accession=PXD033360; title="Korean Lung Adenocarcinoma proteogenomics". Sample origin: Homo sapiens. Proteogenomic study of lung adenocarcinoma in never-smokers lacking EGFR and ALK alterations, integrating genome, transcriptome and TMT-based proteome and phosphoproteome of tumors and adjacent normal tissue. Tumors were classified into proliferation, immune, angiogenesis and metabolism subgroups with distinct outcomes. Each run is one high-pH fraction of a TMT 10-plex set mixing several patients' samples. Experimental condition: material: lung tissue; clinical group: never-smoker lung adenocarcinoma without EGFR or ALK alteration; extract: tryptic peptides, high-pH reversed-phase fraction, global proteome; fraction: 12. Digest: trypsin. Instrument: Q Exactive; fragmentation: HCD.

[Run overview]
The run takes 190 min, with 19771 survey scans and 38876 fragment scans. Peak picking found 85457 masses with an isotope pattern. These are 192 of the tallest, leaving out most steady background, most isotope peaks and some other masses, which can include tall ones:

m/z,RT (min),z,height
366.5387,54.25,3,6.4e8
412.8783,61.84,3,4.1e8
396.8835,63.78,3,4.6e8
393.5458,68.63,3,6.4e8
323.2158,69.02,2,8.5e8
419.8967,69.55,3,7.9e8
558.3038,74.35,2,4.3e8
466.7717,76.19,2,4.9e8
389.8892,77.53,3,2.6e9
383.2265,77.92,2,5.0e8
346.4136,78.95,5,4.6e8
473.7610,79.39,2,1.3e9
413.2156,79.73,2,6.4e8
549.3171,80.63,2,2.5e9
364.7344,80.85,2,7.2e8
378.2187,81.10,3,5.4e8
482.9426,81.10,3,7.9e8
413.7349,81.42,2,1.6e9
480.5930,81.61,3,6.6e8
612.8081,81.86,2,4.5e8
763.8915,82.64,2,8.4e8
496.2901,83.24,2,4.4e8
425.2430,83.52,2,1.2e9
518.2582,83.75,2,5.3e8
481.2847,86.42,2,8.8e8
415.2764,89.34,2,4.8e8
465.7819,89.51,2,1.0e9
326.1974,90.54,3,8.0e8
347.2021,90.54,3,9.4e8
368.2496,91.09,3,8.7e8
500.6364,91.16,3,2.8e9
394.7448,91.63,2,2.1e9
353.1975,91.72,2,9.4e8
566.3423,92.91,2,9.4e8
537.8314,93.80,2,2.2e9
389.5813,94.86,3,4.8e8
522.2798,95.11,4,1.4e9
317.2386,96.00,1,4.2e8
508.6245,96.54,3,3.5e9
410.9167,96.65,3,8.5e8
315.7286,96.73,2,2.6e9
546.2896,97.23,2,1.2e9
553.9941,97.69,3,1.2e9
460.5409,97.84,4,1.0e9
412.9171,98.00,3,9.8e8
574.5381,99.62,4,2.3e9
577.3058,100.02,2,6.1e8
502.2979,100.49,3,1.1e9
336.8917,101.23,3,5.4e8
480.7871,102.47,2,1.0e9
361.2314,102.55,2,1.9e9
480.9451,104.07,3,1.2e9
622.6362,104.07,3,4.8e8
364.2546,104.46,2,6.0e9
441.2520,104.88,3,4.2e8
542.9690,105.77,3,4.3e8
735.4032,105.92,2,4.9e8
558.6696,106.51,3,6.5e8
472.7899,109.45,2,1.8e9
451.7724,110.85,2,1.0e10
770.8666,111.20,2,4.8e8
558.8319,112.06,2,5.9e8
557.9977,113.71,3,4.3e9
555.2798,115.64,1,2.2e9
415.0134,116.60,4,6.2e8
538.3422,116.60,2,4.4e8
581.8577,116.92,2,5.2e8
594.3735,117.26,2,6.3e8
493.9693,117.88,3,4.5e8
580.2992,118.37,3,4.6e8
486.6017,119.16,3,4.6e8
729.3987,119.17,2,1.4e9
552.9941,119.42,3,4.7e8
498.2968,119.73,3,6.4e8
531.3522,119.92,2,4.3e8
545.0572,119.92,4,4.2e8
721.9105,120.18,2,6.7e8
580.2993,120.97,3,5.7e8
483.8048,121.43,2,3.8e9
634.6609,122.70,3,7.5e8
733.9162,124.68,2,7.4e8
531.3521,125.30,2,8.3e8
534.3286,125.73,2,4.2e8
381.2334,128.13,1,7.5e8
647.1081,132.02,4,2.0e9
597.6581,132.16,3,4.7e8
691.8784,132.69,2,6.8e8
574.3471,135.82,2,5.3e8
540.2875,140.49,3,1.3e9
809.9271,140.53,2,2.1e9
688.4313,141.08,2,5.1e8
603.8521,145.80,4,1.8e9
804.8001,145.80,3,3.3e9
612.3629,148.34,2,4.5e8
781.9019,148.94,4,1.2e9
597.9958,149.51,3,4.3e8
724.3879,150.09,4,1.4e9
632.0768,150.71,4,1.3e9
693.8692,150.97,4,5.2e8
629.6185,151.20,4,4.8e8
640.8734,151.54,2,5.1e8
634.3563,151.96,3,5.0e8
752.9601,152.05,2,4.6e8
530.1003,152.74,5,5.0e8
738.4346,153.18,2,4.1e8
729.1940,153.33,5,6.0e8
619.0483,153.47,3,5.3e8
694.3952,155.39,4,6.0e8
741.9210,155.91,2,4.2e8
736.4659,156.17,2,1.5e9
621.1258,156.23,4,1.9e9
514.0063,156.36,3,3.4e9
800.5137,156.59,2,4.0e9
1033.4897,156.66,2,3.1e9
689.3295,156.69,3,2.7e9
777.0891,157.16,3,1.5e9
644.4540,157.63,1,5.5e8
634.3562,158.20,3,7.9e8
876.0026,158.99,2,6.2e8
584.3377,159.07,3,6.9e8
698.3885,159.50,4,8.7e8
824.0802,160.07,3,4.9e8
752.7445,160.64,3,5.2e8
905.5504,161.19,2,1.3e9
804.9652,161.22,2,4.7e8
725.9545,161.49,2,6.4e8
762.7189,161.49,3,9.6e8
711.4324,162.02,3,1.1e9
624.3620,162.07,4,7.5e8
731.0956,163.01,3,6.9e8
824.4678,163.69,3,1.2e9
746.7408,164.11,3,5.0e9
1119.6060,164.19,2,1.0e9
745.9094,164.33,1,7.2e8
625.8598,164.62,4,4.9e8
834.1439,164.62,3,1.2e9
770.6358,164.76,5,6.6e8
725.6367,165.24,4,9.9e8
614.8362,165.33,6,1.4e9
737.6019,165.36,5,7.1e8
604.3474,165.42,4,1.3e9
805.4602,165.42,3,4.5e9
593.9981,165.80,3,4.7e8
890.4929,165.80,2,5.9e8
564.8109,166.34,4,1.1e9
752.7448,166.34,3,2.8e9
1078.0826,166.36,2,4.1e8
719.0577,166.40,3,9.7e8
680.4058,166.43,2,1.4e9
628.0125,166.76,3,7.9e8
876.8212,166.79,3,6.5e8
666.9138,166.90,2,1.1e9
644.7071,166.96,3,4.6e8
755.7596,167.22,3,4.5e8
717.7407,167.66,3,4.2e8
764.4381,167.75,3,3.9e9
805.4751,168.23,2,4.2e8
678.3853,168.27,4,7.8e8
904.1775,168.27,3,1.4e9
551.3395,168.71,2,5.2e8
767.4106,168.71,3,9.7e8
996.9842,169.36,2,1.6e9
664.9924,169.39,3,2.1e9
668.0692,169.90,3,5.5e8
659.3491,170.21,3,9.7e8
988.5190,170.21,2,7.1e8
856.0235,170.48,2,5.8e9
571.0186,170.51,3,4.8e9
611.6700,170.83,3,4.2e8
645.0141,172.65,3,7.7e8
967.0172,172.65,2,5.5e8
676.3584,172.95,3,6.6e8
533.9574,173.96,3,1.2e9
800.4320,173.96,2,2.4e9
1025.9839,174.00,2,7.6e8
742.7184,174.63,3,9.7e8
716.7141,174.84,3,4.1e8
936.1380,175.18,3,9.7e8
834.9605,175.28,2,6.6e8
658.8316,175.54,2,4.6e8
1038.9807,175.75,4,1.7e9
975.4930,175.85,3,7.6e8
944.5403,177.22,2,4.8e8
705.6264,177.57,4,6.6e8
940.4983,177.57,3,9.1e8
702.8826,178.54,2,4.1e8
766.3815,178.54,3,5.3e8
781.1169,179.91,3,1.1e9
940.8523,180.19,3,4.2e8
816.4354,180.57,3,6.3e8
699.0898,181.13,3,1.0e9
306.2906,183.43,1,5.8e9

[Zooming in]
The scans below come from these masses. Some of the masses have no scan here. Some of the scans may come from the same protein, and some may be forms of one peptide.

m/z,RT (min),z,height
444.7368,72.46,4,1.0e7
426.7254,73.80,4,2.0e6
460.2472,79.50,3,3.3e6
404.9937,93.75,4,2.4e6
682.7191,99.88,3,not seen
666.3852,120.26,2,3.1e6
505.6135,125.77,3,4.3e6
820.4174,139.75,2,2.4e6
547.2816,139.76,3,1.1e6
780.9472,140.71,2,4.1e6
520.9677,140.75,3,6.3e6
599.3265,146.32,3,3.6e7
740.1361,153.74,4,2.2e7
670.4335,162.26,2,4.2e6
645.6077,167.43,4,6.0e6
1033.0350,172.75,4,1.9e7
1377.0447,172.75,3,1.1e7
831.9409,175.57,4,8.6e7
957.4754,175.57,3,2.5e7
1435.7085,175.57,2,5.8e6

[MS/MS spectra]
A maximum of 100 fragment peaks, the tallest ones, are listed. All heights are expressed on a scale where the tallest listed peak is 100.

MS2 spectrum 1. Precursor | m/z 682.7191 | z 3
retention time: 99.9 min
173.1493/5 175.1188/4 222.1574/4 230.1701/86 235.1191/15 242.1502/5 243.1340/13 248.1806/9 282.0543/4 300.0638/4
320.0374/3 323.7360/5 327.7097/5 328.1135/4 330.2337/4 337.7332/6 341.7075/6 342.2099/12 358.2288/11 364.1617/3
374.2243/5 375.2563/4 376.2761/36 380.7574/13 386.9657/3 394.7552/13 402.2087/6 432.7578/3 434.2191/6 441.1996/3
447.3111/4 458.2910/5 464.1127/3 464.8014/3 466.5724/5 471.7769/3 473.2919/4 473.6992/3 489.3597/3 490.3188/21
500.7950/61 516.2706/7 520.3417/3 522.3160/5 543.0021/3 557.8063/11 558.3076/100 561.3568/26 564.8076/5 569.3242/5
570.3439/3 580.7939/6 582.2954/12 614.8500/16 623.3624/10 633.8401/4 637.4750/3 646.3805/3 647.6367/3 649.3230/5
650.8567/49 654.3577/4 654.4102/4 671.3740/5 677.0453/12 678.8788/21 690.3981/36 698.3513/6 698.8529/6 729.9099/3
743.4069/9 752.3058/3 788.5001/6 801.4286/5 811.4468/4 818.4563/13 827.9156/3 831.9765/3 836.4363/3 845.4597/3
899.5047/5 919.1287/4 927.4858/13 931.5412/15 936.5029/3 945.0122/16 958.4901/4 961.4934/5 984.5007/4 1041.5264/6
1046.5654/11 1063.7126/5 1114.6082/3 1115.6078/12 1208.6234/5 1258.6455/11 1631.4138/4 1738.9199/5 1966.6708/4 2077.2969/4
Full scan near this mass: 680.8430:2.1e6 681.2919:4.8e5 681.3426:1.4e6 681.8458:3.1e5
Match: (+229.16)-SK(+229.16)NPDDLQEANK(+229.16)
Confidence: 99%
From: ADP-ribosylation factor-binding protein GGA3 (GGA3, Q9NZ52)
Peak annotations:
| m/z | ion |
|---|---|
| 376.2761 | y1 |
| 490.3188 | y2 |
| 561.3568 | y3 |
| 690.3981 | y4 |
| 818.4563 | y5 |
| 931.5412 | y6 |
| 1046.5654 | y7 |
| 1258.6455 | y9 |
| 337.7332 | b2^2+ |
| 788.5001 | b3 |
| 394.7552 | b3^2+ |
| 500.7950 | b5^2+ |
| 1115.6078 | b6 |
| 558.3076 | b6^2+ |
| 614.8500 | b7^2+ |
| 678.8788 | b8^2+ |
| 743.4069 | b9^2+ |
| 473.2919 | y2-NH3 |
| 801.4286 | y5-NH3 |
| 677.0453 | prec-NH3^3+ |
| 242.1502 | LQ internal |
| 328.1135 | PDD internal |
| 441.1996 | PDDL internal |
| 230.1701 | whole tag |

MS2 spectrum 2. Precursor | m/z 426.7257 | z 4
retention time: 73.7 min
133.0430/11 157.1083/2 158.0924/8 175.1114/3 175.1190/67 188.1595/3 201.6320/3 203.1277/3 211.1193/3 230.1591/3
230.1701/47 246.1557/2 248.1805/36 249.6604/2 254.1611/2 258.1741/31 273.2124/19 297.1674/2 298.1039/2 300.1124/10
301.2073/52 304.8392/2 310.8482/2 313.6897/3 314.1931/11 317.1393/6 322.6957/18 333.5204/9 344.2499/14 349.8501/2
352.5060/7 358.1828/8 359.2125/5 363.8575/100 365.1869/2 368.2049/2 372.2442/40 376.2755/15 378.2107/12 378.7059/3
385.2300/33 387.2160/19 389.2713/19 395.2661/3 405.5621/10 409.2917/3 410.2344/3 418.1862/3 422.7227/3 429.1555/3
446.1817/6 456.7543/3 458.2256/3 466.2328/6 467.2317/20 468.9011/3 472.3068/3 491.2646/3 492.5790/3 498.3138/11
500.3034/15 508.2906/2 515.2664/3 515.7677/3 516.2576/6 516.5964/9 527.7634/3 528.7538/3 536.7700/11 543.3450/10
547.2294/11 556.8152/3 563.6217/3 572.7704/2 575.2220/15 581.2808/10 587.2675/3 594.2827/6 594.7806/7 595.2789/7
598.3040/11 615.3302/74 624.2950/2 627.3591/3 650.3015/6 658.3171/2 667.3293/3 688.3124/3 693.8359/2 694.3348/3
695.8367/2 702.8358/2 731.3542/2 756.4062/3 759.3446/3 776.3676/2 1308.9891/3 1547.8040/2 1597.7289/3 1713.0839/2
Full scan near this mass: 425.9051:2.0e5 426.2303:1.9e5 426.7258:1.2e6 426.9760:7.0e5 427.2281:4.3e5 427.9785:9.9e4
Match: (+229.16)-AAQDC(+57.02)REELARR
Confidence: 99%
From: Torsin-4A (TOR4A, Q9NXH8)
Peak annotations:
| m/z | ion |
|---|---|
| 175.1190 | y1 |
| 201.6320 | y3^2+ |
| 258.1741 | y4^2+ |
| 322.6957 | y5^2+ |
| 387.2160 | y6^2+ |
| 363.8575 | y8^3+ |
| 301.2073 | b1 |
| 372.2442 | b2 |
| 500.3034 | b3 |
| 615.3302 | b4 |
| 466.2328 | b6^2+ |
| 595.2789 | b8^2+ |
| 157.1083 | y1-H2O |
| 158.0924 | y1-NH3 |
| 314.1931 | y2-NH3 |
| 385.2300 | y3-NH3 |
| 498.3138 | y4-NH3 |
| 249.6604 | y4-NH3^2+ |
| 627.3591 | y5-NH3 |
| 313.6897 | y5-H2O^2+ |
| 756.4062 | y6-NH3 |
| 378.2107 | y6-H2O^2+ |
| 378.7059 | y6-NH3^2+ |
| 456.7543 | y7-NH3^2+ |
| 536.7700 | y8-NH3^2+ |
| 594.2827 | y9-NH3^2+ |
| 658.3171 | y10-NH3^2+ |
| 693.8359 | y11-NH3^2+ |
| 598.3040 | b4-NH3 |
| 273.2124 | a1 |
| 344.2499 | a2 |
| 472.3068 | a3 |
| 317.1393 | C(+57.02)R internal |
| 446.1817 | C(+57.02)RE internal |
| 575.2220 | C(+57.02)REE internal |
| 133.0430 | imm(C(cam)) |
| 230.1701 | whole tag |
| 594.7806 | y9-NH3^2+ M+1 |
| 694.3348 | y11-NH3^2+ M+1 |

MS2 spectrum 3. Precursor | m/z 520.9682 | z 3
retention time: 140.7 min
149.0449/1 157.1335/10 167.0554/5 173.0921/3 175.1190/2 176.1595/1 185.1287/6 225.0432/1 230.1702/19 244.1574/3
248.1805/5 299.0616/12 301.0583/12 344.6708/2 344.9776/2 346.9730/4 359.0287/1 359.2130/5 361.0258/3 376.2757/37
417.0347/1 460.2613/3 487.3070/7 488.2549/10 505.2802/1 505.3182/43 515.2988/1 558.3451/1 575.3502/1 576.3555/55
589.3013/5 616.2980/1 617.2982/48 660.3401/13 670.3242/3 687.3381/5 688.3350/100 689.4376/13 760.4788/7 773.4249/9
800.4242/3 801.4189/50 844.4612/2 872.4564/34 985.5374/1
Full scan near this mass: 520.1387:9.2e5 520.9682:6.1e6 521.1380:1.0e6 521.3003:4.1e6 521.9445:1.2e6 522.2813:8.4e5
Match: (+229.16)-EEEAIALAEK(+229.16)
Confidence: 99%
From: Ras-related protein Rab-27A (RAB27A, P51159)
Peak annotations:
| m/z | ion |
|---|---|
| 376.2757 | y1 |
| 505.3182 | y2 |
| 576.3555 | y3 |
| 689.4376 | y4 |
| 760.4788 | y5 |
| 359.2130 | b1 |
| 488.2549 | b2 |
| 617.2982 | b3 |
| 688.3350 | b4 |
| 801.4189 | b5 |
| 872.4564 | b6 |
| 985.5374 | b7 |
| 487.3070 | y2-H2O |
| 244.1574 | y2-H2O^2+ |
| 558.3451 | y3-H2O |
| 670.3242 | b4-H2O |
| 460.2613 | a2 |
| 589.3013 | a3 |
| 660.3401 | a4 |
| 773.4249 | a5 |
| 844.4612 | a6 |
| 157.1335 | AI-CO internal |
| 185.1287 | AI internal |
| 230.1702 | whole tag |

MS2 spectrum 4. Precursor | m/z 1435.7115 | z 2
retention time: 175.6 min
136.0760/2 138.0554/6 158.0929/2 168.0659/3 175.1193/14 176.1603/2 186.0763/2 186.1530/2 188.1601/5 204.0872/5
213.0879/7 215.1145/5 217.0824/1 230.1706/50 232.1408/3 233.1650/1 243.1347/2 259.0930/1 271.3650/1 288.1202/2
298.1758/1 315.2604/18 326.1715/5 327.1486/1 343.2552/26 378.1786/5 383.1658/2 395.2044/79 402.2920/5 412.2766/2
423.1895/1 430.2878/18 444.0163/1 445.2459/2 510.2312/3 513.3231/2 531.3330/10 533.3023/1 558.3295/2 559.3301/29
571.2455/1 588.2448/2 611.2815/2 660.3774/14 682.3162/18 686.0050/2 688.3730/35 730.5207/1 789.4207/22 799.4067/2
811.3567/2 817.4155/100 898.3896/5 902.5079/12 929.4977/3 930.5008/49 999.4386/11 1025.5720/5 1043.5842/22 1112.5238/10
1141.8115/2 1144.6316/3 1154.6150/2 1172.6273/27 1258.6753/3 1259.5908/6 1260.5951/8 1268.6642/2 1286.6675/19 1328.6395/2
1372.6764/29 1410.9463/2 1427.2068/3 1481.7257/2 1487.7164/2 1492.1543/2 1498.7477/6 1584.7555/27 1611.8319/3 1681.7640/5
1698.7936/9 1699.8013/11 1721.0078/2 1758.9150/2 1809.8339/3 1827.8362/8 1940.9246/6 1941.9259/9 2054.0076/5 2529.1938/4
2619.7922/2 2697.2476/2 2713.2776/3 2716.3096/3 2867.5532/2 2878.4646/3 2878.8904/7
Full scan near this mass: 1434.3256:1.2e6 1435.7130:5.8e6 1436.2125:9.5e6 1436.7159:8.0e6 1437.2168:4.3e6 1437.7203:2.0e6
Match: (+229.16)-LSEEEILENPDLFLTSEATDYGR
Confidence: 99%
From: Reticulocalbin-2 (RCN2, Q14257)
Peak annotations:
| m/z | ion |
|---|---|
| 175.1193 | y1 |
| 232.1408 | y2 |
| 395.2044 | y3 |
| 510.2312 | y4 |
| 611.2815 | y5 |
| 682.3162 | y6 |
| 811.3567 | y7 |
| 898.3896 | y8 |
| 999.4386 | y9 |
| 1112.5238 | y10 |
| 1259.5908 | y11 |
| 1372.6764 | y12 |
| 1487.7164 | y13 |
| 1584.7555 | y14 |
| 1698.7936 | y15 |
| 1827.8362 | y16 |
| 1940.9246 | y17 |
| 2054.0076 | y18 |
| 343.2552 | b1 |
| 430.2878 | b2 |
| 559.3301 | b3 |
| 688.3730 | b4 |
| 817.4155 | b5 |
| 930.5008 | b6 |
| 1043.5842 | b7 |
| 1172.6273 | b8 |
| 1286.6675 | b9 |
| 1498.7477 | b11 |
| 1611.8319 | b12 |
| 1758.9150 | b13 |
| 158.0929 | y1-NH3 |
| 215.1145 | y2-NH3 |
| 378.1786 | y3-NH3 |
| 1681.7640 | y15-NH3 |
| 1809.8339 | y16-H2O |
| 412.2766 | b2-H2O |
| 799.4067 | b5-H2O |
| 1025.5720 | b7-H2O |
| 1154.6150 | b8-H2O |
| 1268.6642 | b9-H2O |
| 1481.7257 | b11-NH3 |
| 315.2604 | a1 |
| 402.2920 | a2 |
| 531.3330 | a3 |
| 660.3774 | a4 |
| 789.4207 | a5 |
| 902.5079 | a6 |
| 1144.6316 | a8 |
| 1258.6753 | a9 |
| 1427.2068 | prec-NH3^2+ |
| 213.0879 | PD internal |
| 217.0824 | SE internal |
| 243.1347 | EI internal |
| 259.0930 | EE internal |
| 288.1202 | SEA internal |
| 326.1715 | PDL internal |
| 136.0760 | imm(Y) |
| 230.1706 | whole tag |
| 1260.5951 | y11 M+1 |
| 1699.8013 | y15 M+1 |
| 1941.9259 | y17 M+1 |

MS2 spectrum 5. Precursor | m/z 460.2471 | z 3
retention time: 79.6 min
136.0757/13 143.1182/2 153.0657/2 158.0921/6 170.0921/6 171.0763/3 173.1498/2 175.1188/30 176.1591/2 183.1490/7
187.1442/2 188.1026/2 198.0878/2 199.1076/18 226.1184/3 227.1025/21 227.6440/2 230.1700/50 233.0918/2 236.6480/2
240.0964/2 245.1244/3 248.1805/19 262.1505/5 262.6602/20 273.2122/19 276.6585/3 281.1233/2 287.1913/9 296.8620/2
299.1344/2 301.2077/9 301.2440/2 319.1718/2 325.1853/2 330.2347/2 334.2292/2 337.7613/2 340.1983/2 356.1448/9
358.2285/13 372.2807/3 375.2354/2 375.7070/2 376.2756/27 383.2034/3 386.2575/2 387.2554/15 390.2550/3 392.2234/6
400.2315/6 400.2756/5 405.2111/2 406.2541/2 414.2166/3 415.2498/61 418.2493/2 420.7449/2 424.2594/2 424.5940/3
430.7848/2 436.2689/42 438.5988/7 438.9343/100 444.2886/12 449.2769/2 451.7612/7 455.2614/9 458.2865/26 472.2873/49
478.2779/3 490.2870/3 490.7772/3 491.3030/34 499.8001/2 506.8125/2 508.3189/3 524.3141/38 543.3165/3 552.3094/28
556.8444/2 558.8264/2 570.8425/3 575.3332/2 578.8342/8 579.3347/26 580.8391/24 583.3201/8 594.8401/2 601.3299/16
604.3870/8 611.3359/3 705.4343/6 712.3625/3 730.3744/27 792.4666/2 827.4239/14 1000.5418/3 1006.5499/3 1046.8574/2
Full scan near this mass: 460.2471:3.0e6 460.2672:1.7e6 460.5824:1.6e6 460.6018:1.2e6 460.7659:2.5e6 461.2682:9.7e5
Match: (+229.16)-AGGHPEEPLSR
Confidence: 99%
From: Calcineurin-binding protein cabin-1 (CABIN1, Q9Y6J0)
Peak annotations:
| m/z | ion |
|---|---|
| 175.1188 | y1 |
| 262.1505 | y2 |
| 375.2354 | y3 |
| 472.2873 | y4 |
| 236.6480 | y4^2+ |
| 601.3299 | y5 |
| 730.3744 | y6 |
| 827.4239 | y7 |
| 414.2166 | y7^2+ |
| 301.2077 | b1 |
| 358.2285 | b2 |
| 415.2498 | b3 |
| 552.3094 | b4 |
| 276.6585 | b4^2+ |
| 325.1853 | b5^2+ |
| 158.0921 | y1-NH3 |
| 245.1244 | y2-NH3 |
| 455.2614 | y4-NH3 |
| 227.6440 | y4-H2O^2+ |
| 583.3201 | y5-H2O |
| 712.3625 | y6-H2O |
| 405.2111 | y7-H2O^2+ |
| 273.2122 | a1 |
| 330.2347 | a2 |
| 387.2554 | a3 |
| 524.3141 | a4 |
| 356.1448 | PEE internal |
| 230.1700 | whole tag |

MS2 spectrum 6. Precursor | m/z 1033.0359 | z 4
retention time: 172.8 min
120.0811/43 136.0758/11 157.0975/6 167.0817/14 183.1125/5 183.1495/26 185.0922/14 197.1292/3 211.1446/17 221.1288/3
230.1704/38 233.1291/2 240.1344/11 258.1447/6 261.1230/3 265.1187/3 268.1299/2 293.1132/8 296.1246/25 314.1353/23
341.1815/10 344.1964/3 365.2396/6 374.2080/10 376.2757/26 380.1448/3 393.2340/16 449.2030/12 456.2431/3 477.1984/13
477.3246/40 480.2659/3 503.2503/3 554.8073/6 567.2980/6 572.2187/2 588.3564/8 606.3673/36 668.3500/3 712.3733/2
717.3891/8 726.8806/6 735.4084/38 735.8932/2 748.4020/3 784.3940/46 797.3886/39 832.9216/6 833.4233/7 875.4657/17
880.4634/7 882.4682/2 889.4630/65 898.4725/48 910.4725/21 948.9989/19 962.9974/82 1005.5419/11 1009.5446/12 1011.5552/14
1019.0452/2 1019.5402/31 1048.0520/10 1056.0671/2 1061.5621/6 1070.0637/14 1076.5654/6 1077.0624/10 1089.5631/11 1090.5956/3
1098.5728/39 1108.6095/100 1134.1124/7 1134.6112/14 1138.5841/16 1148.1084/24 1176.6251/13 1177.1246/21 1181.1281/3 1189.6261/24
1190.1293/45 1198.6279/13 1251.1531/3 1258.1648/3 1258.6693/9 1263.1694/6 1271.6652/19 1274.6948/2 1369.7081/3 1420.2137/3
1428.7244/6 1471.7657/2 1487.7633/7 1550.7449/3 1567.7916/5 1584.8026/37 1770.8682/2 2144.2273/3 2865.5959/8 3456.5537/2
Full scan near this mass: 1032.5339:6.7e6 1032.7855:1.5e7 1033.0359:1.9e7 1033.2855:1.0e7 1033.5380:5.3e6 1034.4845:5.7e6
Match: (+229.16)-YSSTEIVEGTRDPLFLTGVTFPSEYPIYEETK(+229.16) picked at isotope +2
Confidence: 99%
From: Inositol polyphosphate 4-phosphatase type II (INPP4B, O15327)
Peak annotations:
| m/z | ion |
|---|---|
| 376.2757 | y1 |
| 477.3246 | y2 |
| 606.3673 | y3 |
| 735.4084 | y4 |
| 898.4725 | y5 |
| 1011.5552 | y6 |
| 1108.6095 | y7 |
| 554.8073 | y7^2+ |
| 1271.6652 | y8 |
| 1584.8026 | y11 |
| 393.2340 | b1 |
| 480.2659 | b2 |
| 567.2980 | b3 |
| 668.3500 | b4 |
| 797.3886 | b5 |
| 910.4725 | b6 |
| 1009.5446 | b7 |
| 1138.5841 | b8 |
| 726.8806 | b11^2+ |
| 1567.7916 | b12 |
| 784.3940 | b12^2+ |
| 832.9216 | b13^2+ |
| 889.4630 | b14^2+ |
| 962.9974 | b15^2+ |
| 1019.5402 | b16^2+ |
| 1070.0637 | b17^2+ |
| 1098.5728 | b18^2+ |
| 1148.1084 | b19^2+ |
| 1198.6279 | b20^2+ |
| 1428.7244 | b24^2+ |
| 588.3564 | y3-H2O |
| 880.4634 | y5-H2O |
| 1090.5956 | y7-H2O |
| 1550.7449 | b12-NH3 |
| 1089.5631 | b18-H2O^2+ |
| 1189.6261 | b20-H2O^2+ |
| 1190.1293 | b20-NH3^2+ |
| 1263.1694 | b21-H2O^2+ |
| 1420.2137 | b24-NH3^2+ |
| 365.2396 | a1 |
| 157.0975 | GV internal |
| 167.0817 | PS-H2O internal |
| 183.1495 | PL-CO internal |
| 185.0922 | PS internal |
| 211.1446 | PL internal |
| 233.1291 | YP-CO internal |
| 240.1344 | TGV-H2O internal |
| 258.1447 | TGV internal |
| 261.1230 | YP internal |
| 265.1187 | EY-CO internal |
| 293.1132 | EY internal |
| 296.1246 | PSE-H2O internal |
| 314.1353 | PSE internal |
| 374.2080 | YPI internal |
| 380.1448 | SEY internal |
| 477.1984 | PSEY internal |
| 503.2503 | EYPI internal |
| 120.0811 | imm(F) |
| 136.0758 | imm(Y) |
| 230.1704 | whole tag |
| 833.4233 | b13^2+ M+1 |

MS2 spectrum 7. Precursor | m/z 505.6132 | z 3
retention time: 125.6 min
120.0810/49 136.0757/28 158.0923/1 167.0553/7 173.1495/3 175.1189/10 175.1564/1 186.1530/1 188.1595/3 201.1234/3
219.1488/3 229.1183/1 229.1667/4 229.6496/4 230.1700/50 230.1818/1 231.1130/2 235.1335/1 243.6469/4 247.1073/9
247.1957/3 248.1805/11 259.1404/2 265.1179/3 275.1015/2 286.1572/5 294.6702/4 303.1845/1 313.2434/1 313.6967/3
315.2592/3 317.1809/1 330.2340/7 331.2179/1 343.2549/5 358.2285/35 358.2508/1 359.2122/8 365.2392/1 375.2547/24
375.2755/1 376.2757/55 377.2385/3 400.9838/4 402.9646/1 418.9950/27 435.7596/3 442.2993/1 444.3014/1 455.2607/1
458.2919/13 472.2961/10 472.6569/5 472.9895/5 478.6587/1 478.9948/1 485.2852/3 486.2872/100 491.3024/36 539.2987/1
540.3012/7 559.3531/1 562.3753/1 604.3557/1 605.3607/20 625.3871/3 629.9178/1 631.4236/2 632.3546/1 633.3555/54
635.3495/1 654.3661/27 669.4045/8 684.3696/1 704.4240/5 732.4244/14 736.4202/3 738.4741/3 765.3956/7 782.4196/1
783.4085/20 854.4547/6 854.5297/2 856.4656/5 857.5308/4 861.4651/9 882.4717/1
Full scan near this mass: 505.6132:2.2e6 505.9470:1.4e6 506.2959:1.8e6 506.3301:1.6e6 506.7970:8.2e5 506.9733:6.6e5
Match: (+229.16)-QQFVEYDK(+229.16)
Confidence: 99%
From: Reticulocalbin-2 (RCN2, Q14257)
Peak annotations:
| m/z | ion |
|---|---|
| 376.2757 | y1 |
| 491.3024 | y2 |
| 654.3661 | y3 |
| 783.4085 | y4 |
| 882.4717 | y5 |
| 358.2285 | b1 |
| 486.2872 | b2 |
| 633.3555 | b3 |
| 732.4244 | b4 |
| 861.4651 | b5 |
| 765.3956 | y4-H2O |
| 330.2340 | a1 |
| 458.2919 | a2 |
| 605.3607 | a3 |
| 704.4240 | a4 |
| 201.1234 | VE-CO internal |
| 229.1183 | VE internal |
| 120.0810 | imm(F) |
| 136.0757 | imm(Y) |
| 230.1700 | whole tag |

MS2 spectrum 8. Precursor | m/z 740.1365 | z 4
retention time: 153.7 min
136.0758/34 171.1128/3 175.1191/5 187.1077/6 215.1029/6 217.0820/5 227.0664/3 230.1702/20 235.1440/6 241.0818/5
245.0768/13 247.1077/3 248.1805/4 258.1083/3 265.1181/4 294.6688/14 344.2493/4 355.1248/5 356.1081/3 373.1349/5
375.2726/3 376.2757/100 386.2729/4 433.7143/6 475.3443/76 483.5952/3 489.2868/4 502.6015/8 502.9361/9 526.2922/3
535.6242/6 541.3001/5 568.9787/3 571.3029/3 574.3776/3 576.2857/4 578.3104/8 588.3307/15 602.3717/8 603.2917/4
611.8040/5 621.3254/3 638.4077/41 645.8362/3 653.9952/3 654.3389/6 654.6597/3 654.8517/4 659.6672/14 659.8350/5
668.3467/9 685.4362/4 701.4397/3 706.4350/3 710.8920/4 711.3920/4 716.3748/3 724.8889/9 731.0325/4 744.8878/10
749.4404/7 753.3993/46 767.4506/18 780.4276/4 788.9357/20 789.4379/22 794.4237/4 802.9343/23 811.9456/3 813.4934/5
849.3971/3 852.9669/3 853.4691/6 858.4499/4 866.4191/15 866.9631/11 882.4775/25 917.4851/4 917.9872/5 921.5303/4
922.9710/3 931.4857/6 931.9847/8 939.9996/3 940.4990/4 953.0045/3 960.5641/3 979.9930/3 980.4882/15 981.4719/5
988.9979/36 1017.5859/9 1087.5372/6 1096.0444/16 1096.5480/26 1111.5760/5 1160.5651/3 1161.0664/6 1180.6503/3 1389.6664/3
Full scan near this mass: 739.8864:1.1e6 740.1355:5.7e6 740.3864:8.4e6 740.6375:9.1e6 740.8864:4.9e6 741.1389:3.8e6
Match: (+229.16)-RSDYDREALLGVQEDVDEYVK(+229.16)
Confidence: 99%
From: Reticulocalbin-2 (RCN2, Q14257)
Peak annotations:
| m/z | ion |
|---|---|
| 376.2757 | y1 |
| 475.3443 | y2 |
| 638.4077 | y3 |
| 767.4506 | y4 |
| 882.4775 | y5 |
| 386.2729 | b1 |
| 588.3307 | b3 |
| 294.6688 | b3^2+ |
| 866.4191 | b5 |
| 433.7143 | b5^2+ |
| 576.2857 | b7^2+ |
| 611.8040 | b8^2+ |
| 668.3467 | b9^2+ |
| 724.8889 | b10^2+ |
| 483.5952 | b10^3+ |
| 753.3993 | b11^2+ |
| 502.6015 | b11^3+ |
| 802.9343 | b12^2+ |
| 535.6242 | b12^3+ |
| 866.9631 | b13^2+ |
| 578.3104 | b13^3+ |
| 931.4857 | b14^2+ |
| 621.3254 | b14^3+ |
| 988.9979 | b15^2+ |
| 659.6672 | b15^3+ |
| 1096.0444 | b17^2+ |
| 731.0325 | b17^3+ |
| 1160.5651 | b18^2+ |
| 749.4404 | y4-H2O |
| 571.3029 | b3-NH3 |
| 849.3971 | b5-NH3 |
| 603.2917 | b8-NH3^2+ |
| 659.8350 | b9-NH3^2+ |
| 716.3748 | b10-NH3^2+ |
| 744.8878 | b11-NH3^2+ |
| 794.4237 | b12-NH3^2+ |
| 858.4499 | b13-NH3^2+ |
| 922.9710 | b14-NH3^2+ |
| 979.9930 | b15-H2O^2+ |
| 980.4882 | b15-NH3^2+ |
| 1087.5372 | b17-NH3^2+ |
| 171.1128 | LG internal |
| 187.1077 | DV-CO internal |
| 215.1029 | DV internal |
| 217.0820 | ED-CO internal |
| 227.0664 | ED-H2O internal |
| 245.0768 | ED internal |
| 258.1083 | QE internal |
| 355.1248 | QED-H2O internal |
| 373.1349 | QED internal |
| 136.0758 | imm(Y) |
| 230.1702 | whole tag |
| 502.9361 | b11^3+ M+1 |
| 931.9847 | b14^2+ M+1 |
| 1096.5480 | b17^2+ M+1 |
| 1161.0664 | b18^2+ M+1 |

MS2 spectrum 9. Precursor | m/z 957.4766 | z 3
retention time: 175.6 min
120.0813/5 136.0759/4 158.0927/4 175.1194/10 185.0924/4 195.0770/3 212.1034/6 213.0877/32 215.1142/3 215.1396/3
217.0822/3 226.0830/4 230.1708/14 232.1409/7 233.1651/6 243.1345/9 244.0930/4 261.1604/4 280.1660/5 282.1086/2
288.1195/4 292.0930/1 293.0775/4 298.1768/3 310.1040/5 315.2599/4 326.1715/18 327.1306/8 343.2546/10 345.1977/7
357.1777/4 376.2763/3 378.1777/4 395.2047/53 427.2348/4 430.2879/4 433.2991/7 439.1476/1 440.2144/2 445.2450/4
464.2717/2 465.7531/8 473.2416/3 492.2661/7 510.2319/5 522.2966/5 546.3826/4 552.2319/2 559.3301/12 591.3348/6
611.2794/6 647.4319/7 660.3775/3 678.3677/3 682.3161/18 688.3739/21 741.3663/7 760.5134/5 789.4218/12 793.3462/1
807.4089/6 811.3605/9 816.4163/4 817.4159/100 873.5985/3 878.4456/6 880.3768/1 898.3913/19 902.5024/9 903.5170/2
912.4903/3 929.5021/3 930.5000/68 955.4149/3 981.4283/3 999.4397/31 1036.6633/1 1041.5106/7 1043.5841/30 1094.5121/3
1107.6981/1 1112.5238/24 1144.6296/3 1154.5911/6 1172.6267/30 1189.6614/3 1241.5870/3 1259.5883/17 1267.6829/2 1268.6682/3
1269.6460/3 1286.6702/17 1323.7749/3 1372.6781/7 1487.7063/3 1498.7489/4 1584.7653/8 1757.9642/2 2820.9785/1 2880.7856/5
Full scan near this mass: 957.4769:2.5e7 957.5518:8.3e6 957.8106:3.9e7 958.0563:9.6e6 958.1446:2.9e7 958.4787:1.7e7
Same neutral mass as scan 4, in a different charge state and at about the same time. Shared peaks include that scan's y7, y8, y9, y10, y11, y12, y13 and y14.
Match: (+229.16)-LSEEEILENPDLFLTSEATDYGR
Confidence: 99%
From: Reticulocalbin-2 (RCN2, Q14257)
Peak annotations:
| m/z | ion |
|---|---|
| 175.1194 | y1 |
| 232.1409 | y2 |
| 395.2047 | y3 |
| 510.2319 | y4 |
| 611.2794 | y5 |
| 682.3161 | y6 |
| 811.3605 | y7 |
| 898.3913 | y8 |
| 999.4397 | y9 |
| 1112.5238 | y10 |
| 1259.5883 | y11 |
| 1372.6781 | y12 |
| 1487.7063 | y13 |
| 1584.7653 | y14 |
| 343.2546 | b1 |
| 430.2879 | b2 |
| 559.3301 | b3 |
| 688.3739 | b4 |
| 817.4159 | b5 |
| 930.5000 | b6 |
| 1043.5841 | b7 |
| 1172.6267 | b8 |
| 1286.6702 | b9 |
| 1498.7489 | b11 |
| 158.0927 | y1-NH3 |
| 215.1142 | y2-NH3 |
| 378.1777 | y3-NH3 |
| 793.3462 | y7-H2O |
| 880.3768 | y8-H2O |
| 981.4283 | y9-H2O |
| 1094.5121 | y10-H2O |
| 1241.5870 | y11-H2O |
| 912.4903 | b6-H2O |
| 1268.6682 | b9-H2O |
| 1269.6460 | b9-NH3 |
| 315.2599 | a1 |
| 660.3775 | a4 |
| 789.4218 | a5 |
| 902.5024 | a6 |
| 1144.6296 | a8 |
| 185.0924 | PD-CO internal |
| 212.1034 | NP internal |
| 213.0877 | PD internal |
| 215.1396 | LT internal |
| 217.0822 | SE internal |
| 226.0830 | EN-H2O internal |
| 233.1651 | LF-CO internal |
| 243.1345 | EI internal |
| 244.0930 | EN internal |
| 261.1604 | LF internal |
| 288.1195 | SEA internal |
| 326.1715 | PDL internal |
| 327.1306 | NPD internal |
| 357.1777 | LEN internal |
| 440.2144 | NPDL internal |
| 473.2416 | PDLF internal |
| 120.0813 | imm(F) |
| 136.0759 | imm(Y) |
| 230.1708 | whole tag |
Likely co-fragmented peptide: (+229.16)-DFVSEAYLITLGK(+229.16) (2+, m/z 957.55): y1 376.2763, y2 433.2991, b2 492.2661, y3 546.3826, b3 591.3348, y4 647.4319, b4 678.3677, y5 760.5134, b5 807.4089, y6 873.5985, b6 878.4456, y7 1036.6633, b7 1041.5106, y8 1107.6981, b8 1154.5911, b9 1267.6829, y10 1323.7749

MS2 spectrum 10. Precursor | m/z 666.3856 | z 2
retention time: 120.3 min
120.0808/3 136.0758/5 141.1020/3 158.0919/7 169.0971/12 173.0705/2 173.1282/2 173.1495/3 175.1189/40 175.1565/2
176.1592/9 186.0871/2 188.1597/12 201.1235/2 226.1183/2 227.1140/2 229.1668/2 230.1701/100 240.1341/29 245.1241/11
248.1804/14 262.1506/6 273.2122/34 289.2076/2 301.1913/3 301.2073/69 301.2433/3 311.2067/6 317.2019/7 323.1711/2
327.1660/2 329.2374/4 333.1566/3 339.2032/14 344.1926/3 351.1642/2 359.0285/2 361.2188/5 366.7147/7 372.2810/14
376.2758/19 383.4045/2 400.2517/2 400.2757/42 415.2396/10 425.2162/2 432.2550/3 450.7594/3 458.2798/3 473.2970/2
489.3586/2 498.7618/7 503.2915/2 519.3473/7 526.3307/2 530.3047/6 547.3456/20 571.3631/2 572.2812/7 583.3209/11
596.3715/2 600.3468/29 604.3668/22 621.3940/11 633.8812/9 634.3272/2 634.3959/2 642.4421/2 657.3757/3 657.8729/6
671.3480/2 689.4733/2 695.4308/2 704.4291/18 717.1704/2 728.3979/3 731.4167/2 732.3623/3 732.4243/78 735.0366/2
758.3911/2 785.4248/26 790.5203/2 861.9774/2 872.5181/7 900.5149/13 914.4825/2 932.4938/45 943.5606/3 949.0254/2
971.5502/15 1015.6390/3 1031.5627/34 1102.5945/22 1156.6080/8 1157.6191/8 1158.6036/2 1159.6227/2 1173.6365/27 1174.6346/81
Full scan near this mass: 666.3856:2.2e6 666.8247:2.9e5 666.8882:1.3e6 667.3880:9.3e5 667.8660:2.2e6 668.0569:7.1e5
Match: (+229.16)-AVFGQPAAVSR
Confidence: 99%
From: Torsin-4A (TOR4A, Q9NXH8)
Peak annotations:
| m/z | ion |
|---|---|
| 175.1189 | y1 |
| 262.1506 | y2 |
| 361.2188 | y3 |
| 432.2550 | y4 |
| 503.2915 | y5 |
| 600.3468 | y6 |
| 728.3979 | y7 |
| 785.4248 | y8 |
| 932.4938 | y9 |
| 1031.5627 | y10 |
| 301.2073 | b1 |
| 400.2757 | b2 |
| 547.3456 | b3 |
| 604.3668 | b4 |
| 732.4243 | b5 |
| 900.5149 | b7 |
| 971.5502 | b8 |
| 158.0919 | y1-NH3 |
| 245.1241 | y2-NH3 |
| 344.1926 | y3-NH3 |
| 583.3209 | y6-NH3 |
| 914.4825 | y9-H2O |
| 273.2122 | a1 |
| 372.2810 | a2 |
| 519.3473 | a3 |
| 704.4291 | a5 |
| 872.5181 | a7 |
| 943.5606 | a8 |
| 657.3757 | prec-H2O^2+ |
| 657.8729 | prec-NH3^2+ |
| 141.1020 | PA-CO internal |
| 169.0971 | PA internal |
| 186.0871 | GQ internal |
| 226.1183 | QP internal |
| 240.1341 | PAA internal |
| 333.1566 | FGQ internal |
| 339.2032 | PAAV internal |
| 120.0808 | imm(F) |
| 230.1701 | whole tag |

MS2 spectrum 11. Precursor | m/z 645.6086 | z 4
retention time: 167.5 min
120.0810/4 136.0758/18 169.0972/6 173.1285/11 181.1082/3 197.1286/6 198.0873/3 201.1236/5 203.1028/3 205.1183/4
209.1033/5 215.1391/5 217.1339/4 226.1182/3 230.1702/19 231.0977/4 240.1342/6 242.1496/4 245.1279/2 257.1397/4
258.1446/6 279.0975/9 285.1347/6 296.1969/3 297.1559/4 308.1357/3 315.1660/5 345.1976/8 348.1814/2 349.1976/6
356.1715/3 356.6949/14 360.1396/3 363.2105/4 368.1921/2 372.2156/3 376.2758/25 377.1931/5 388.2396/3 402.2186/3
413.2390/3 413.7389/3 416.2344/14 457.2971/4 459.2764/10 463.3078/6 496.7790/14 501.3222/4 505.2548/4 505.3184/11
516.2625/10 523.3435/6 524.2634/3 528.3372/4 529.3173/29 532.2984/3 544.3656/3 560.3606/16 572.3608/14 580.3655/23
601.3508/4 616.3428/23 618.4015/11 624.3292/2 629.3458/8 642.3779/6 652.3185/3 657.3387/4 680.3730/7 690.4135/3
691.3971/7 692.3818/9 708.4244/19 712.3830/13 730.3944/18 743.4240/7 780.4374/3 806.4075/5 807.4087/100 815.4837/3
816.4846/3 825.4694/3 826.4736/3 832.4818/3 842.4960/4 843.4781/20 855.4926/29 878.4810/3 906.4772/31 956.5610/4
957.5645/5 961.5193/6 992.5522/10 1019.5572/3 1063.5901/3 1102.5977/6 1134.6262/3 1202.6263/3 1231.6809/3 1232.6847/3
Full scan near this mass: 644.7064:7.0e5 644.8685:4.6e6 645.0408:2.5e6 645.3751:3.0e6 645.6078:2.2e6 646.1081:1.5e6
Match: (+229.16)-DALYDVITVGAPAAHFQGFK(+229.16) picked at isotope +1
Confidence: 99%
From: Inositol polyphosphate 4-phosphatase type II (INPP4B, O15327)
Peak annotations:
| m/z | ion |
|---|---|
| 376.2758 | y1 |
| 523.3435 | y2 |
| 580.3655 | y3 |
| 708.4244 | y4 |
| 855.4926 | y5 |
| 992.5522 | y6 |
| 496.7790 | y6^2+ |
| 1063.5901 | y7 |
| 532.2984 | y7^2+ |
| 1134.6262 | y8 |
| 1231.6809 | y9 |
| 616.3428 | y9^2+ |
| 680.3730 | y11^2+ |
| 780.4374 | y13^2+ |
| 345.1976 | b1 |
| 416.2344 | b2 |
| 529.3173 | b3 |
| 692.3818 | b4 |
| 807.4087 | b5 |
| 906.4772 | b6 |
| 1019.5572 | b7 |
| 690.4135 | y4-H2O |
| 691.3971 | y4-NH3 |
| 1102.5977 | b8-H2O |
| 388.2396 | a2 |
| 501.3222 | a3 |
| 878.4810 | a6 |
| 169.0972 | AP internal |
| 173.1285 | TV-CO internal |
| 181.1082 | AH-CO internal |
| 197.1286 | IT-H2O internal |
| 201.1236 | TV internal |
| 209.1033 | AH internal |
| 215.1391 | IT internal |
| 226.1182 | GAP internal |
| 240.1342 | APA internal |
| 257.1397 | HF-CO internal |
| 258.1446 | TVG internal |
| 279.0975 | YD internal |
| 285.1347 | HF internal |
| 297.1559 | GAPA internal |
| 356.1715 | AHF internal |
| 377.1931 | PAAH internal |
| 524.2634 | PAAHF internal |
| 652.3185 | PAAHFQ internal |
| 120.0810 | imm(F) |
| 136.0758 | imm(Y) |
| 230.1702 | whole tag |
| 1232.6847 | y9 M+1 |

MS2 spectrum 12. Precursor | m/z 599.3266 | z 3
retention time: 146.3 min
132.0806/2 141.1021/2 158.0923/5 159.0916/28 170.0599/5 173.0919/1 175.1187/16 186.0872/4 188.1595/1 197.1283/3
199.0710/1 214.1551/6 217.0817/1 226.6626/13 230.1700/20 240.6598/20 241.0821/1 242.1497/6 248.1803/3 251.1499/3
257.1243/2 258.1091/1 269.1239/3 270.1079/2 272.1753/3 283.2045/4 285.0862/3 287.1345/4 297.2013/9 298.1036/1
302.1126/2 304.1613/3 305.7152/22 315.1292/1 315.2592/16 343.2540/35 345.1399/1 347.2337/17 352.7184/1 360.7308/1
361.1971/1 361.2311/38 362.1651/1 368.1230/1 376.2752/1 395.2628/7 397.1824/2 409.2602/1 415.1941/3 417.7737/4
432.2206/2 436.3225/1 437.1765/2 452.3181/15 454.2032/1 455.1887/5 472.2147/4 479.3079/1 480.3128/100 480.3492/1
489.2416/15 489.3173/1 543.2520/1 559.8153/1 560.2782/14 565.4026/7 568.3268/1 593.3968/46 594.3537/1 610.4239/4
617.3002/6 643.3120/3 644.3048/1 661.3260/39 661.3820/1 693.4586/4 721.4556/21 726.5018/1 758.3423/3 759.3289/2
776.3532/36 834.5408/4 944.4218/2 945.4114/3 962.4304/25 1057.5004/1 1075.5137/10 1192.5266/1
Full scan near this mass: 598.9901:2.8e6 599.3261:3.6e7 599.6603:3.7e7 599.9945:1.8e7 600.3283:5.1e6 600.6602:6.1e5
Match: (+229.16)-IHLQLWDTAGQER
Confidence: 99%
From: Ras-related protein Rab-27A (RAB27A, P51159)
Peak annotations:
| m/z | ion |
|---|---|
| 175.1187 | y1 |
| 304.1613 | y2 |
| 432.2206 | y3 |
| 489.2416 | y4 |
| 560.2782 | y5 |
| 661.3260 | y6 |
| 776.3532 | y7 |
| 962.4304 | y8 |
| 1075.5137 | y9 |
| 343.2540 | b1 |
| 480.3128 | b2 |
| 240.6598 | b2^2+ |
| 593.3968 | b3 |
| 297.2013 | b3^2+ |
| 721.4556 | b4 |
| 361.2311 | b4^2+ |
| 834.5408 | b5 |
| 417.7737 | b5^2+ |
| 568.3268 | b7^2+ |
| 158.0923 | y1-NH3 |
| 287.1345 | y2-NH3 |
| 415.1941 | y3-NH3 |
| 472.2147 | y4-NH3 |
| 543.2520 | y5-NH3 |
| 643.3120 | y6-H2O |
| 644.3048 | y6-NH3 |
| 758.3423 | y7-H2O |
| 759.3289 | y7-NH3 |
| 944.4218 | y8-H2O |
| 945.4114 | y8-NH3 |
| 1057.5004 | y9-H2O |
| 352.7184 | b4-NH3^2+ |
| 409.2602 | b5-NH3^2+ |
| 559.8153 | b7-NH3^2+ |
| 315.2592 | a1 |
| 452.3181 | a2 |
| 565.4026 | a3 |
| 693.4586 | a4 |
| 173.0919 | TA internal |
| 186.0872 | GQ internal |
| 199.0710 | DT-H2O internal |
| 214.1551 | LQ-CO internal |
| 217.0817 | DT internal |
| 242.1497 | LQ internal |
| 251.1499 | HL internal |
| 257.1243 | AGQ internal |
| 258.1091 | QE internal |
| 302.1126 | WD internal |
| 315.1292 | GQE internal |
| 345.1399 | DTAG internal |
| 159.0916 | imm(W) |
| 230.1700 | whole tag |

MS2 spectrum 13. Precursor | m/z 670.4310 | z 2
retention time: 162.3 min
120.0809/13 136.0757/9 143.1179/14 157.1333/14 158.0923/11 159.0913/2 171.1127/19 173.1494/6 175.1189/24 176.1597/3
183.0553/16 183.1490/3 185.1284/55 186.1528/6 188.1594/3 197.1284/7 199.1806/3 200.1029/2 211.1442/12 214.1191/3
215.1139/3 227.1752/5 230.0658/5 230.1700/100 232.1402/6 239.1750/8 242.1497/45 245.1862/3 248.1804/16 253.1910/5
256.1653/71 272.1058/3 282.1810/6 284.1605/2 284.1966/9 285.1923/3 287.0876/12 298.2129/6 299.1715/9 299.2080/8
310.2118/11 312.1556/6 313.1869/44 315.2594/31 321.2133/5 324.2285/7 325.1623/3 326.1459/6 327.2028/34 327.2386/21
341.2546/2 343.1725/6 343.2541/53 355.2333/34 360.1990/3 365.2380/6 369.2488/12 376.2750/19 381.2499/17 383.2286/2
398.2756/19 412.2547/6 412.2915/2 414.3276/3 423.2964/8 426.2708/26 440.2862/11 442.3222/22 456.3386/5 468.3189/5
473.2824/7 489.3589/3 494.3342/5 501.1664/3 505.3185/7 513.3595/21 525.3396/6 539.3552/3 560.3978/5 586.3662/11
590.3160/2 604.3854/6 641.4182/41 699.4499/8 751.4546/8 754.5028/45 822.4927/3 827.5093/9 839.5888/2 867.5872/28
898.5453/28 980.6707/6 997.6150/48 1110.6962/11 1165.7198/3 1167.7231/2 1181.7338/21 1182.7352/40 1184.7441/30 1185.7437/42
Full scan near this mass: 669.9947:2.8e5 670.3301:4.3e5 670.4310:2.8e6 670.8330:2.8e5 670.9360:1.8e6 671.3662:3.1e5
Match: (+229.16)-IVAQLLIQGR
Confidence: 90%
From: HSPB1-associated protein 1 (HSPBAP1, Q96EW2)
Peak annotations:
| m/z | ion |
|---|---|
| 175.1189 | y1 |
| 232.1402 | y2 |
| 360.1990 | y3 |
| 473.2824 | y4 |
| 586.3662 | y5 |
| 699.4499 | y6 |
| 827.5093 | y7 |
| 898.5453 | y8 |
| 997.6150 | y9 |
| 343.2541 | b1 |
| 442.3222 | b2 |
| 513.3595 | b3 |
| 641.4182 | b4 |
| 754.5028 | b5 |
| 867.5872 | b6 |
| 980.6707 | b7 |
| 158.0923 | y1-NH3 |
| 215.1139 | y2-NH3 |
| 343.1725 | y3-NH3 |
| 315.2594 | a1 |
| 414.3276 | a2 |
| 839.5888 | a6 |
| 299.1715 | VAQ internal |
| 313.1869 | AQL internal |
| 355.2333 | QLL internal |
| 412.2547 | VAQL internal |
| 426.2708 | AQLL internal |
| 468.3189 | QLLI internal |
| 230.1700 | whole tag |

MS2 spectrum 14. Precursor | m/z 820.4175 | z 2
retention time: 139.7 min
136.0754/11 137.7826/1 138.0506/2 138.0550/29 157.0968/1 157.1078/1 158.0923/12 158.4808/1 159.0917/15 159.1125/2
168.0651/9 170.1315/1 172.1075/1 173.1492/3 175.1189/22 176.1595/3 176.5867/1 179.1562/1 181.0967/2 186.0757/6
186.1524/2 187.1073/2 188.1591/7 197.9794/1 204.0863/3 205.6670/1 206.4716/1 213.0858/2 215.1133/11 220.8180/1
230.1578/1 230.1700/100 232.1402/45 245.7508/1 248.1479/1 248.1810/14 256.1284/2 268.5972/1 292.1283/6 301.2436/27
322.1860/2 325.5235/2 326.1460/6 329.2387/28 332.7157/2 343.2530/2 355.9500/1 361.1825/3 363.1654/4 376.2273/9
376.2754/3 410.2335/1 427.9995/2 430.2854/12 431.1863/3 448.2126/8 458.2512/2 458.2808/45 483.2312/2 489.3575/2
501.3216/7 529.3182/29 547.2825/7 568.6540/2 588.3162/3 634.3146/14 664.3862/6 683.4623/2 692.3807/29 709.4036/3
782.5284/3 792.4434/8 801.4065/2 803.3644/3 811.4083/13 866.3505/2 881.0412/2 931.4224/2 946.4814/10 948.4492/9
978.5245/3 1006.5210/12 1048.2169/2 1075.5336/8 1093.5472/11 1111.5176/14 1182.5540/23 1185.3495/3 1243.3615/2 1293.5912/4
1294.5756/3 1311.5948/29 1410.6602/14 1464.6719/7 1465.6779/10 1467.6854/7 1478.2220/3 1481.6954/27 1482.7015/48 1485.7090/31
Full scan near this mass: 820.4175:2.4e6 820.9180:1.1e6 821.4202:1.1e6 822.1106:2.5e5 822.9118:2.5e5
Match: (+229.16)-VEAYQWSVSEGR
Confidence: 99%
From: Phospholipase A-2-activating protein (PLAA, Q9Y263)
Peak annotations:
| m/z | ion |
|---|---|
| 175.1189 | y1 |
| 232.1402 | y2 |
| 361.1825 | y3 |
| 448.2126 | y4 |
| 547.2825 | y5 |
| 634.3146 | y6 |
| 948.4492 | y8 |
| 1111.5176 | y9 |
| 1182.5540 | y10 |
| 1311.5948 | y11 |
| 329.2387 | b1 |
| 458.2808 | b2 |
| 529.3182 | b3 |
| 692.3807 | b4 |
| 1006.5210 | b6 |
| 1093.5472 | b7 |
| 157.1078 | y1-H2O |
| 158.0923 | y1-NH3 |
| 215.1133 | y2-NH3 |
| 431.1863 | y4-NH3 |
| 803.3644 | y7-NH3 |
| 931.4224 | y8-NH3 |
| 1293.5912 | y11-H2O |
| 1294.5756 | y11-NH3 |
| 1075.5336 | b7-H2O |
| 301.2436 | a1 |
| 430.2854 | a2 |
| 501.3216 | a3 |
| 664.3862 | a4 |
| 978.5245 | a6 |
| 811.4083 | prec-H2O^2+ |
| 159.1125 | SV-CO internal |
| 187.1073 | SV internal |
| 292.1283 | YQ internal |
| 363.1654 | AYQ internal |
| 136.0754 | imm(Y) |
| 159.0917 | imm(W) |
| 230.1700 | whole tag |

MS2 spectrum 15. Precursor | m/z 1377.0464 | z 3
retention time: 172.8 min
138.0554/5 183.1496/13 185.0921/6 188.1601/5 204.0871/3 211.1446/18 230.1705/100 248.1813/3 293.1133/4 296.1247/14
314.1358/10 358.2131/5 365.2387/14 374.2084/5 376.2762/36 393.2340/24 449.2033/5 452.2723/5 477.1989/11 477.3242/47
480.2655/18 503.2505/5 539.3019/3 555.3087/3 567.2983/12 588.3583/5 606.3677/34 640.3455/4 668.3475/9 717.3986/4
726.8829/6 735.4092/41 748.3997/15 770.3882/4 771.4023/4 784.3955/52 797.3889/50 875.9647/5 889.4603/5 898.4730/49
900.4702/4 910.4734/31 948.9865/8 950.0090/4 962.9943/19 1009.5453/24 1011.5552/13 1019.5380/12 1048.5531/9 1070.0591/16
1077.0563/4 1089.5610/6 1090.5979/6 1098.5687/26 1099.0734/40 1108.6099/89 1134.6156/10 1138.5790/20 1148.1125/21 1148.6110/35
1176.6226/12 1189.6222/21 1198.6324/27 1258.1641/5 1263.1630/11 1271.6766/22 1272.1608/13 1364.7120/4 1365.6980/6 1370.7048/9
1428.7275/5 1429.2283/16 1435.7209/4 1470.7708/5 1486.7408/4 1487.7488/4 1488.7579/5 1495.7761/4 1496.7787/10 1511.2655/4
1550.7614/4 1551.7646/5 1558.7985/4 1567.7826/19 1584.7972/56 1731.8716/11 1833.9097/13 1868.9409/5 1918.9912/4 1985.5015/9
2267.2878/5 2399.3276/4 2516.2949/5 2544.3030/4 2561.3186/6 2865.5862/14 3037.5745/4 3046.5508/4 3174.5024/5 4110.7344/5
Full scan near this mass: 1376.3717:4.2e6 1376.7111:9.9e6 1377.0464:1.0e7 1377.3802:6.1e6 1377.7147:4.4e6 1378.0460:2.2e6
Match: (+229.16)-YSSTEIVEGTRDPLFLTGVTFPSEYPIYEETK(+229.16) picked at isotope +2
Confidence: 99%
From: Inositol polyphosphate 4-phosphatase type II (INPP4B, O15327)
Peak annotations:
| m/z | ion |
|---|---|
| 376.2762 | y1 |
| 477.3242 | y2 |
| 606.3677 | y3 |
| 735.4092 | y4 |
| 898.4730 | y5 |
| 1011.5552 | y6 |
| 1108.6099 | y7 |
| 1271.6766 | y8 |
| 1487.7488 | y10 |
| 1584.7972 | y11 |
| 1731.8716 | y12 |
| 393.2340 | b1 |
| 480.2655 | b2 |
| 567.2983 | b3 |
| 668.3475 | b4 |
| 797.3889 | b5 |
| 910.4734 | b6 |
| 1009.5453 | b7 |
| 1138.5790 | b8 |
| 726.8829 | b11^2+ |
| 1567.7826 | b12 |
| 784.3955 | b12^2+ |
| 889.4603 | b14^2+ |
| 962.9943 | b15^2+ |
| 1019.5380 | b16^2+ |
| 1070.0591 | b17^2+ |
| 1098.5687 | b18^2+ |
| 1148.1125 | b19^2+ |
| 1198.6324 | b20^2+ |
| 1272.1608 | b21^2+ |
| 1428.7275 | b24^2+ |
| 1558.7985 | b26^2+ |
| 588.3583 | y3-H2O |
| 717.3986 | y4-H2O |
| 1090.5979 | y7-H2O |
| 1435.7209 | b11-NH3 |
| 1550.7614 | b12-NH3 |
| 1089.5610 | b18-H2O^2+ |
| 1189.6222 | b20-H2O^2+ |
| 1263.1630 | b21-H2O^2+ |
| 365.2387 | a1 |
| 452.2723 | a2 |
| 539.3019 | a3 |
| 1370.7048 | prec-NH3^3+ |
| 183.1496 | PL-CO internal |
| 185.0921 | PS internal |
| 211.1446 | PL internal |
| 293.1133 | EY internal |
| 296.1247 | PSE-H2O internal |
| 314.1358 | PSE internal |
| 358.2131 | PLF internal |
| 374.2084 | YPI internal |
| 477.1989 | PSEY internal |
| 503.2505 | EYPI internal |
| 230.1705 | whole tag |
| 1099.0734 | b18^2+ M+1 |
| 1148.6110 | b19^2+ M+1 |
| 1429.2283 | b24^2+ M+1 |
| 1488.7579 | y10 M+1 |
| 1551.7646 | b12-NH3 M+1 |

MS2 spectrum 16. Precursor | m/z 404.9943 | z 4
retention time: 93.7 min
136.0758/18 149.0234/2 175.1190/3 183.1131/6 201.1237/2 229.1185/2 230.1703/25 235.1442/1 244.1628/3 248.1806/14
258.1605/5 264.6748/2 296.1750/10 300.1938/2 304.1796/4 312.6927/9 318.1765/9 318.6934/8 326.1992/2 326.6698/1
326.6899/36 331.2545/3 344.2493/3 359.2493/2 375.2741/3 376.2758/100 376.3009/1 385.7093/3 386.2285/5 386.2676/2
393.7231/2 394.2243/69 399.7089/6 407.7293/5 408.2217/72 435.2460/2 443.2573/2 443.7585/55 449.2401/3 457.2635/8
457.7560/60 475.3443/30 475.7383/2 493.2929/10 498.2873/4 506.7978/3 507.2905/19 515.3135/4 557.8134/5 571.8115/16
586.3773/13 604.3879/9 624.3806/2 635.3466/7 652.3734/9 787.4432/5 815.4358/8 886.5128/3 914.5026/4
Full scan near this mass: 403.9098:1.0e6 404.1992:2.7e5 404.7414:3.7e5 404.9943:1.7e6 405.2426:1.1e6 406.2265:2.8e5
Match: (+229.16)-REHYVVEVK(+229.16)
Confidence: 99%
From: Inositol polyphosphate 4-phosphatase type II (INPP4B, O15327)
Peak annotations:
| m/z | ion |
|---|---|
| 376.2758 | y1 |
| 475.3443 | y2 |
| 604.3879 | y3 |
| 386.2676 | b1 |
| 515.3135 | b2 |
| 258.1605 | b2^2+ |
| 652.3734 | b3 |
| 326.6899 | b3^2+ |
| 815.4358 | b4 |
| 408.2217 | b4^2+ |
| 914.5026 | b5 |
| 457.7560 | b5^2+ |
| 507.2905 | b6^2+ |
| 571.8115 | b7^2+ |
| 359.2493 | y1-NH3 |
| 586.3773 | y3-H2O |
| 498.2873 | b2-NH3 |
| 635.3466 | b3-NH3 |
| 318.1765 | b3-NH3^2+ |
| 399.7089 | b4-NH3^2+ |
| 449.2401 | b5-NH3^2+ |
| 624.3806 | a3 |
| 787.4432 | a4 |
| 886.5128 | a5 |
| 201.1237 | VE-CO internal |
| 229.1185 | VE internal |
| 136.0758 | imm(Y) |
| 230.1703 | whole tag |

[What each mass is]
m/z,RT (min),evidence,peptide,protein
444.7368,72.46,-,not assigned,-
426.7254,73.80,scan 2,(+229.16)-AAQDC(+57.02)REELARR,TOR4A
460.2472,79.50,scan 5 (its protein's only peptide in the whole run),(+229.16)-AGGHPEEPLSR,CABIN1 (rests on one peptide)
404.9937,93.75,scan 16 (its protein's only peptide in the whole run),(+229.16)-REHYVVEVK(+229.16),INPP4B (rests on one peptide)
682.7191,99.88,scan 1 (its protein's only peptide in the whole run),(+229.16)-SK(+229.16)NPDDLQEANK(+229.16),GGA3 (rests on one peptide)
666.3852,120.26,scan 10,(+229.16)-AVFGQPAAVSR,TOR4A
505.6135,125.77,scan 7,(+229.16)-QQFVEYDK(+229.16),RCN2
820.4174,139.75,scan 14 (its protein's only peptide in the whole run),(+229.16)-VEAYQWSVSEGR,PLAA (rests on one peptide)
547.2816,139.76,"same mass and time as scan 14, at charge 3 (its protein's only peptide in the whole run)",(+229.16)-VEAYQWSVSEGR,PLAA (rests on one peptide)
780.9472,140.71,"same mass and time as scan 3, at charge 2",(+229.16)-EEEAIALAEK(+229.16),RAB27A
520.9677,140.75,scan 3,(+229.16)-EEEAIALAEK(+229.16),RAB27A
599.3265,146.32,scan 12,(+229.16)-IHLQLWDTAGQER,RAB27A
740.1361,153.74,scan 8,(+229.16)-RSDYDREALLGVQEDVDEYVK(+229.16),RCN2
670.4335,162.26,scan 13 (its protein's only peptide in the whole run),(+229.16)-IVAQLLIQGR,HSPBAP1 (rests on one peptide)
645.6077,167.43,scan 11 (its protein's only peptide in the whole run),(+229.16)-DALYDVITVGAPAAHFQGFK(+229.16) picked at isotope +1,INPP4B (rests on one peptide)
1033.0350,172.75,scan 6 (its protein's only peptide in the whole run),(+229.16)-YSSTEIVEGTRDPLFLTGVTFPSEYPIYEETK(+229.16) picked at isotope +2,INPP4B (rests on one peptide)
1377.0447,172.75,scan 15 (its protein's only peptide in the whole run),(+229.16)-YSSTEIVEGTRDPLFLTGVTFPSEYPIYEETK(+229.16) picked at isotope +2,INPP4B (rests on one peptide)
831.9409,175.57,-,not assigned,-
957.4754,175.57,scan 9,(+229.16)-LSEEEILENPDLFLTSEATDYGR,RCN2
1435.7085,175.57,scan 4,(+229.16)-LSEEEILENPDLFLTSEATDYGR,RCN2

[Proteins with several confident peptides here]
- Scans 2 and 10: 2 peptides of Torsin-4A (TOR4A, Q9NXH8). These scans cover residues 160-170 and 235-246 of its 423 residues.
- Scans 3 and 12: 2 peptides of Ras-related protein Rab-27A (RAB27A, P51159). These scans cover residues 68-80 and 145-154 of its 221 residues.
- Scans 4, 7, 8 and 9: 3 peptides of Reticulocalbin-2 (RCN2, Q14257). These scans cover residues 36-56, 104-111 and 283-305 of its 317 residues.
- Scans 6, 11, 15 and 16: 3 peptides of Inositol polyphosphate 4-phosphatase type II (INPP4B, O15327). These scans cover residues 78-109, 358-377 and 712-720 of its 924 residues.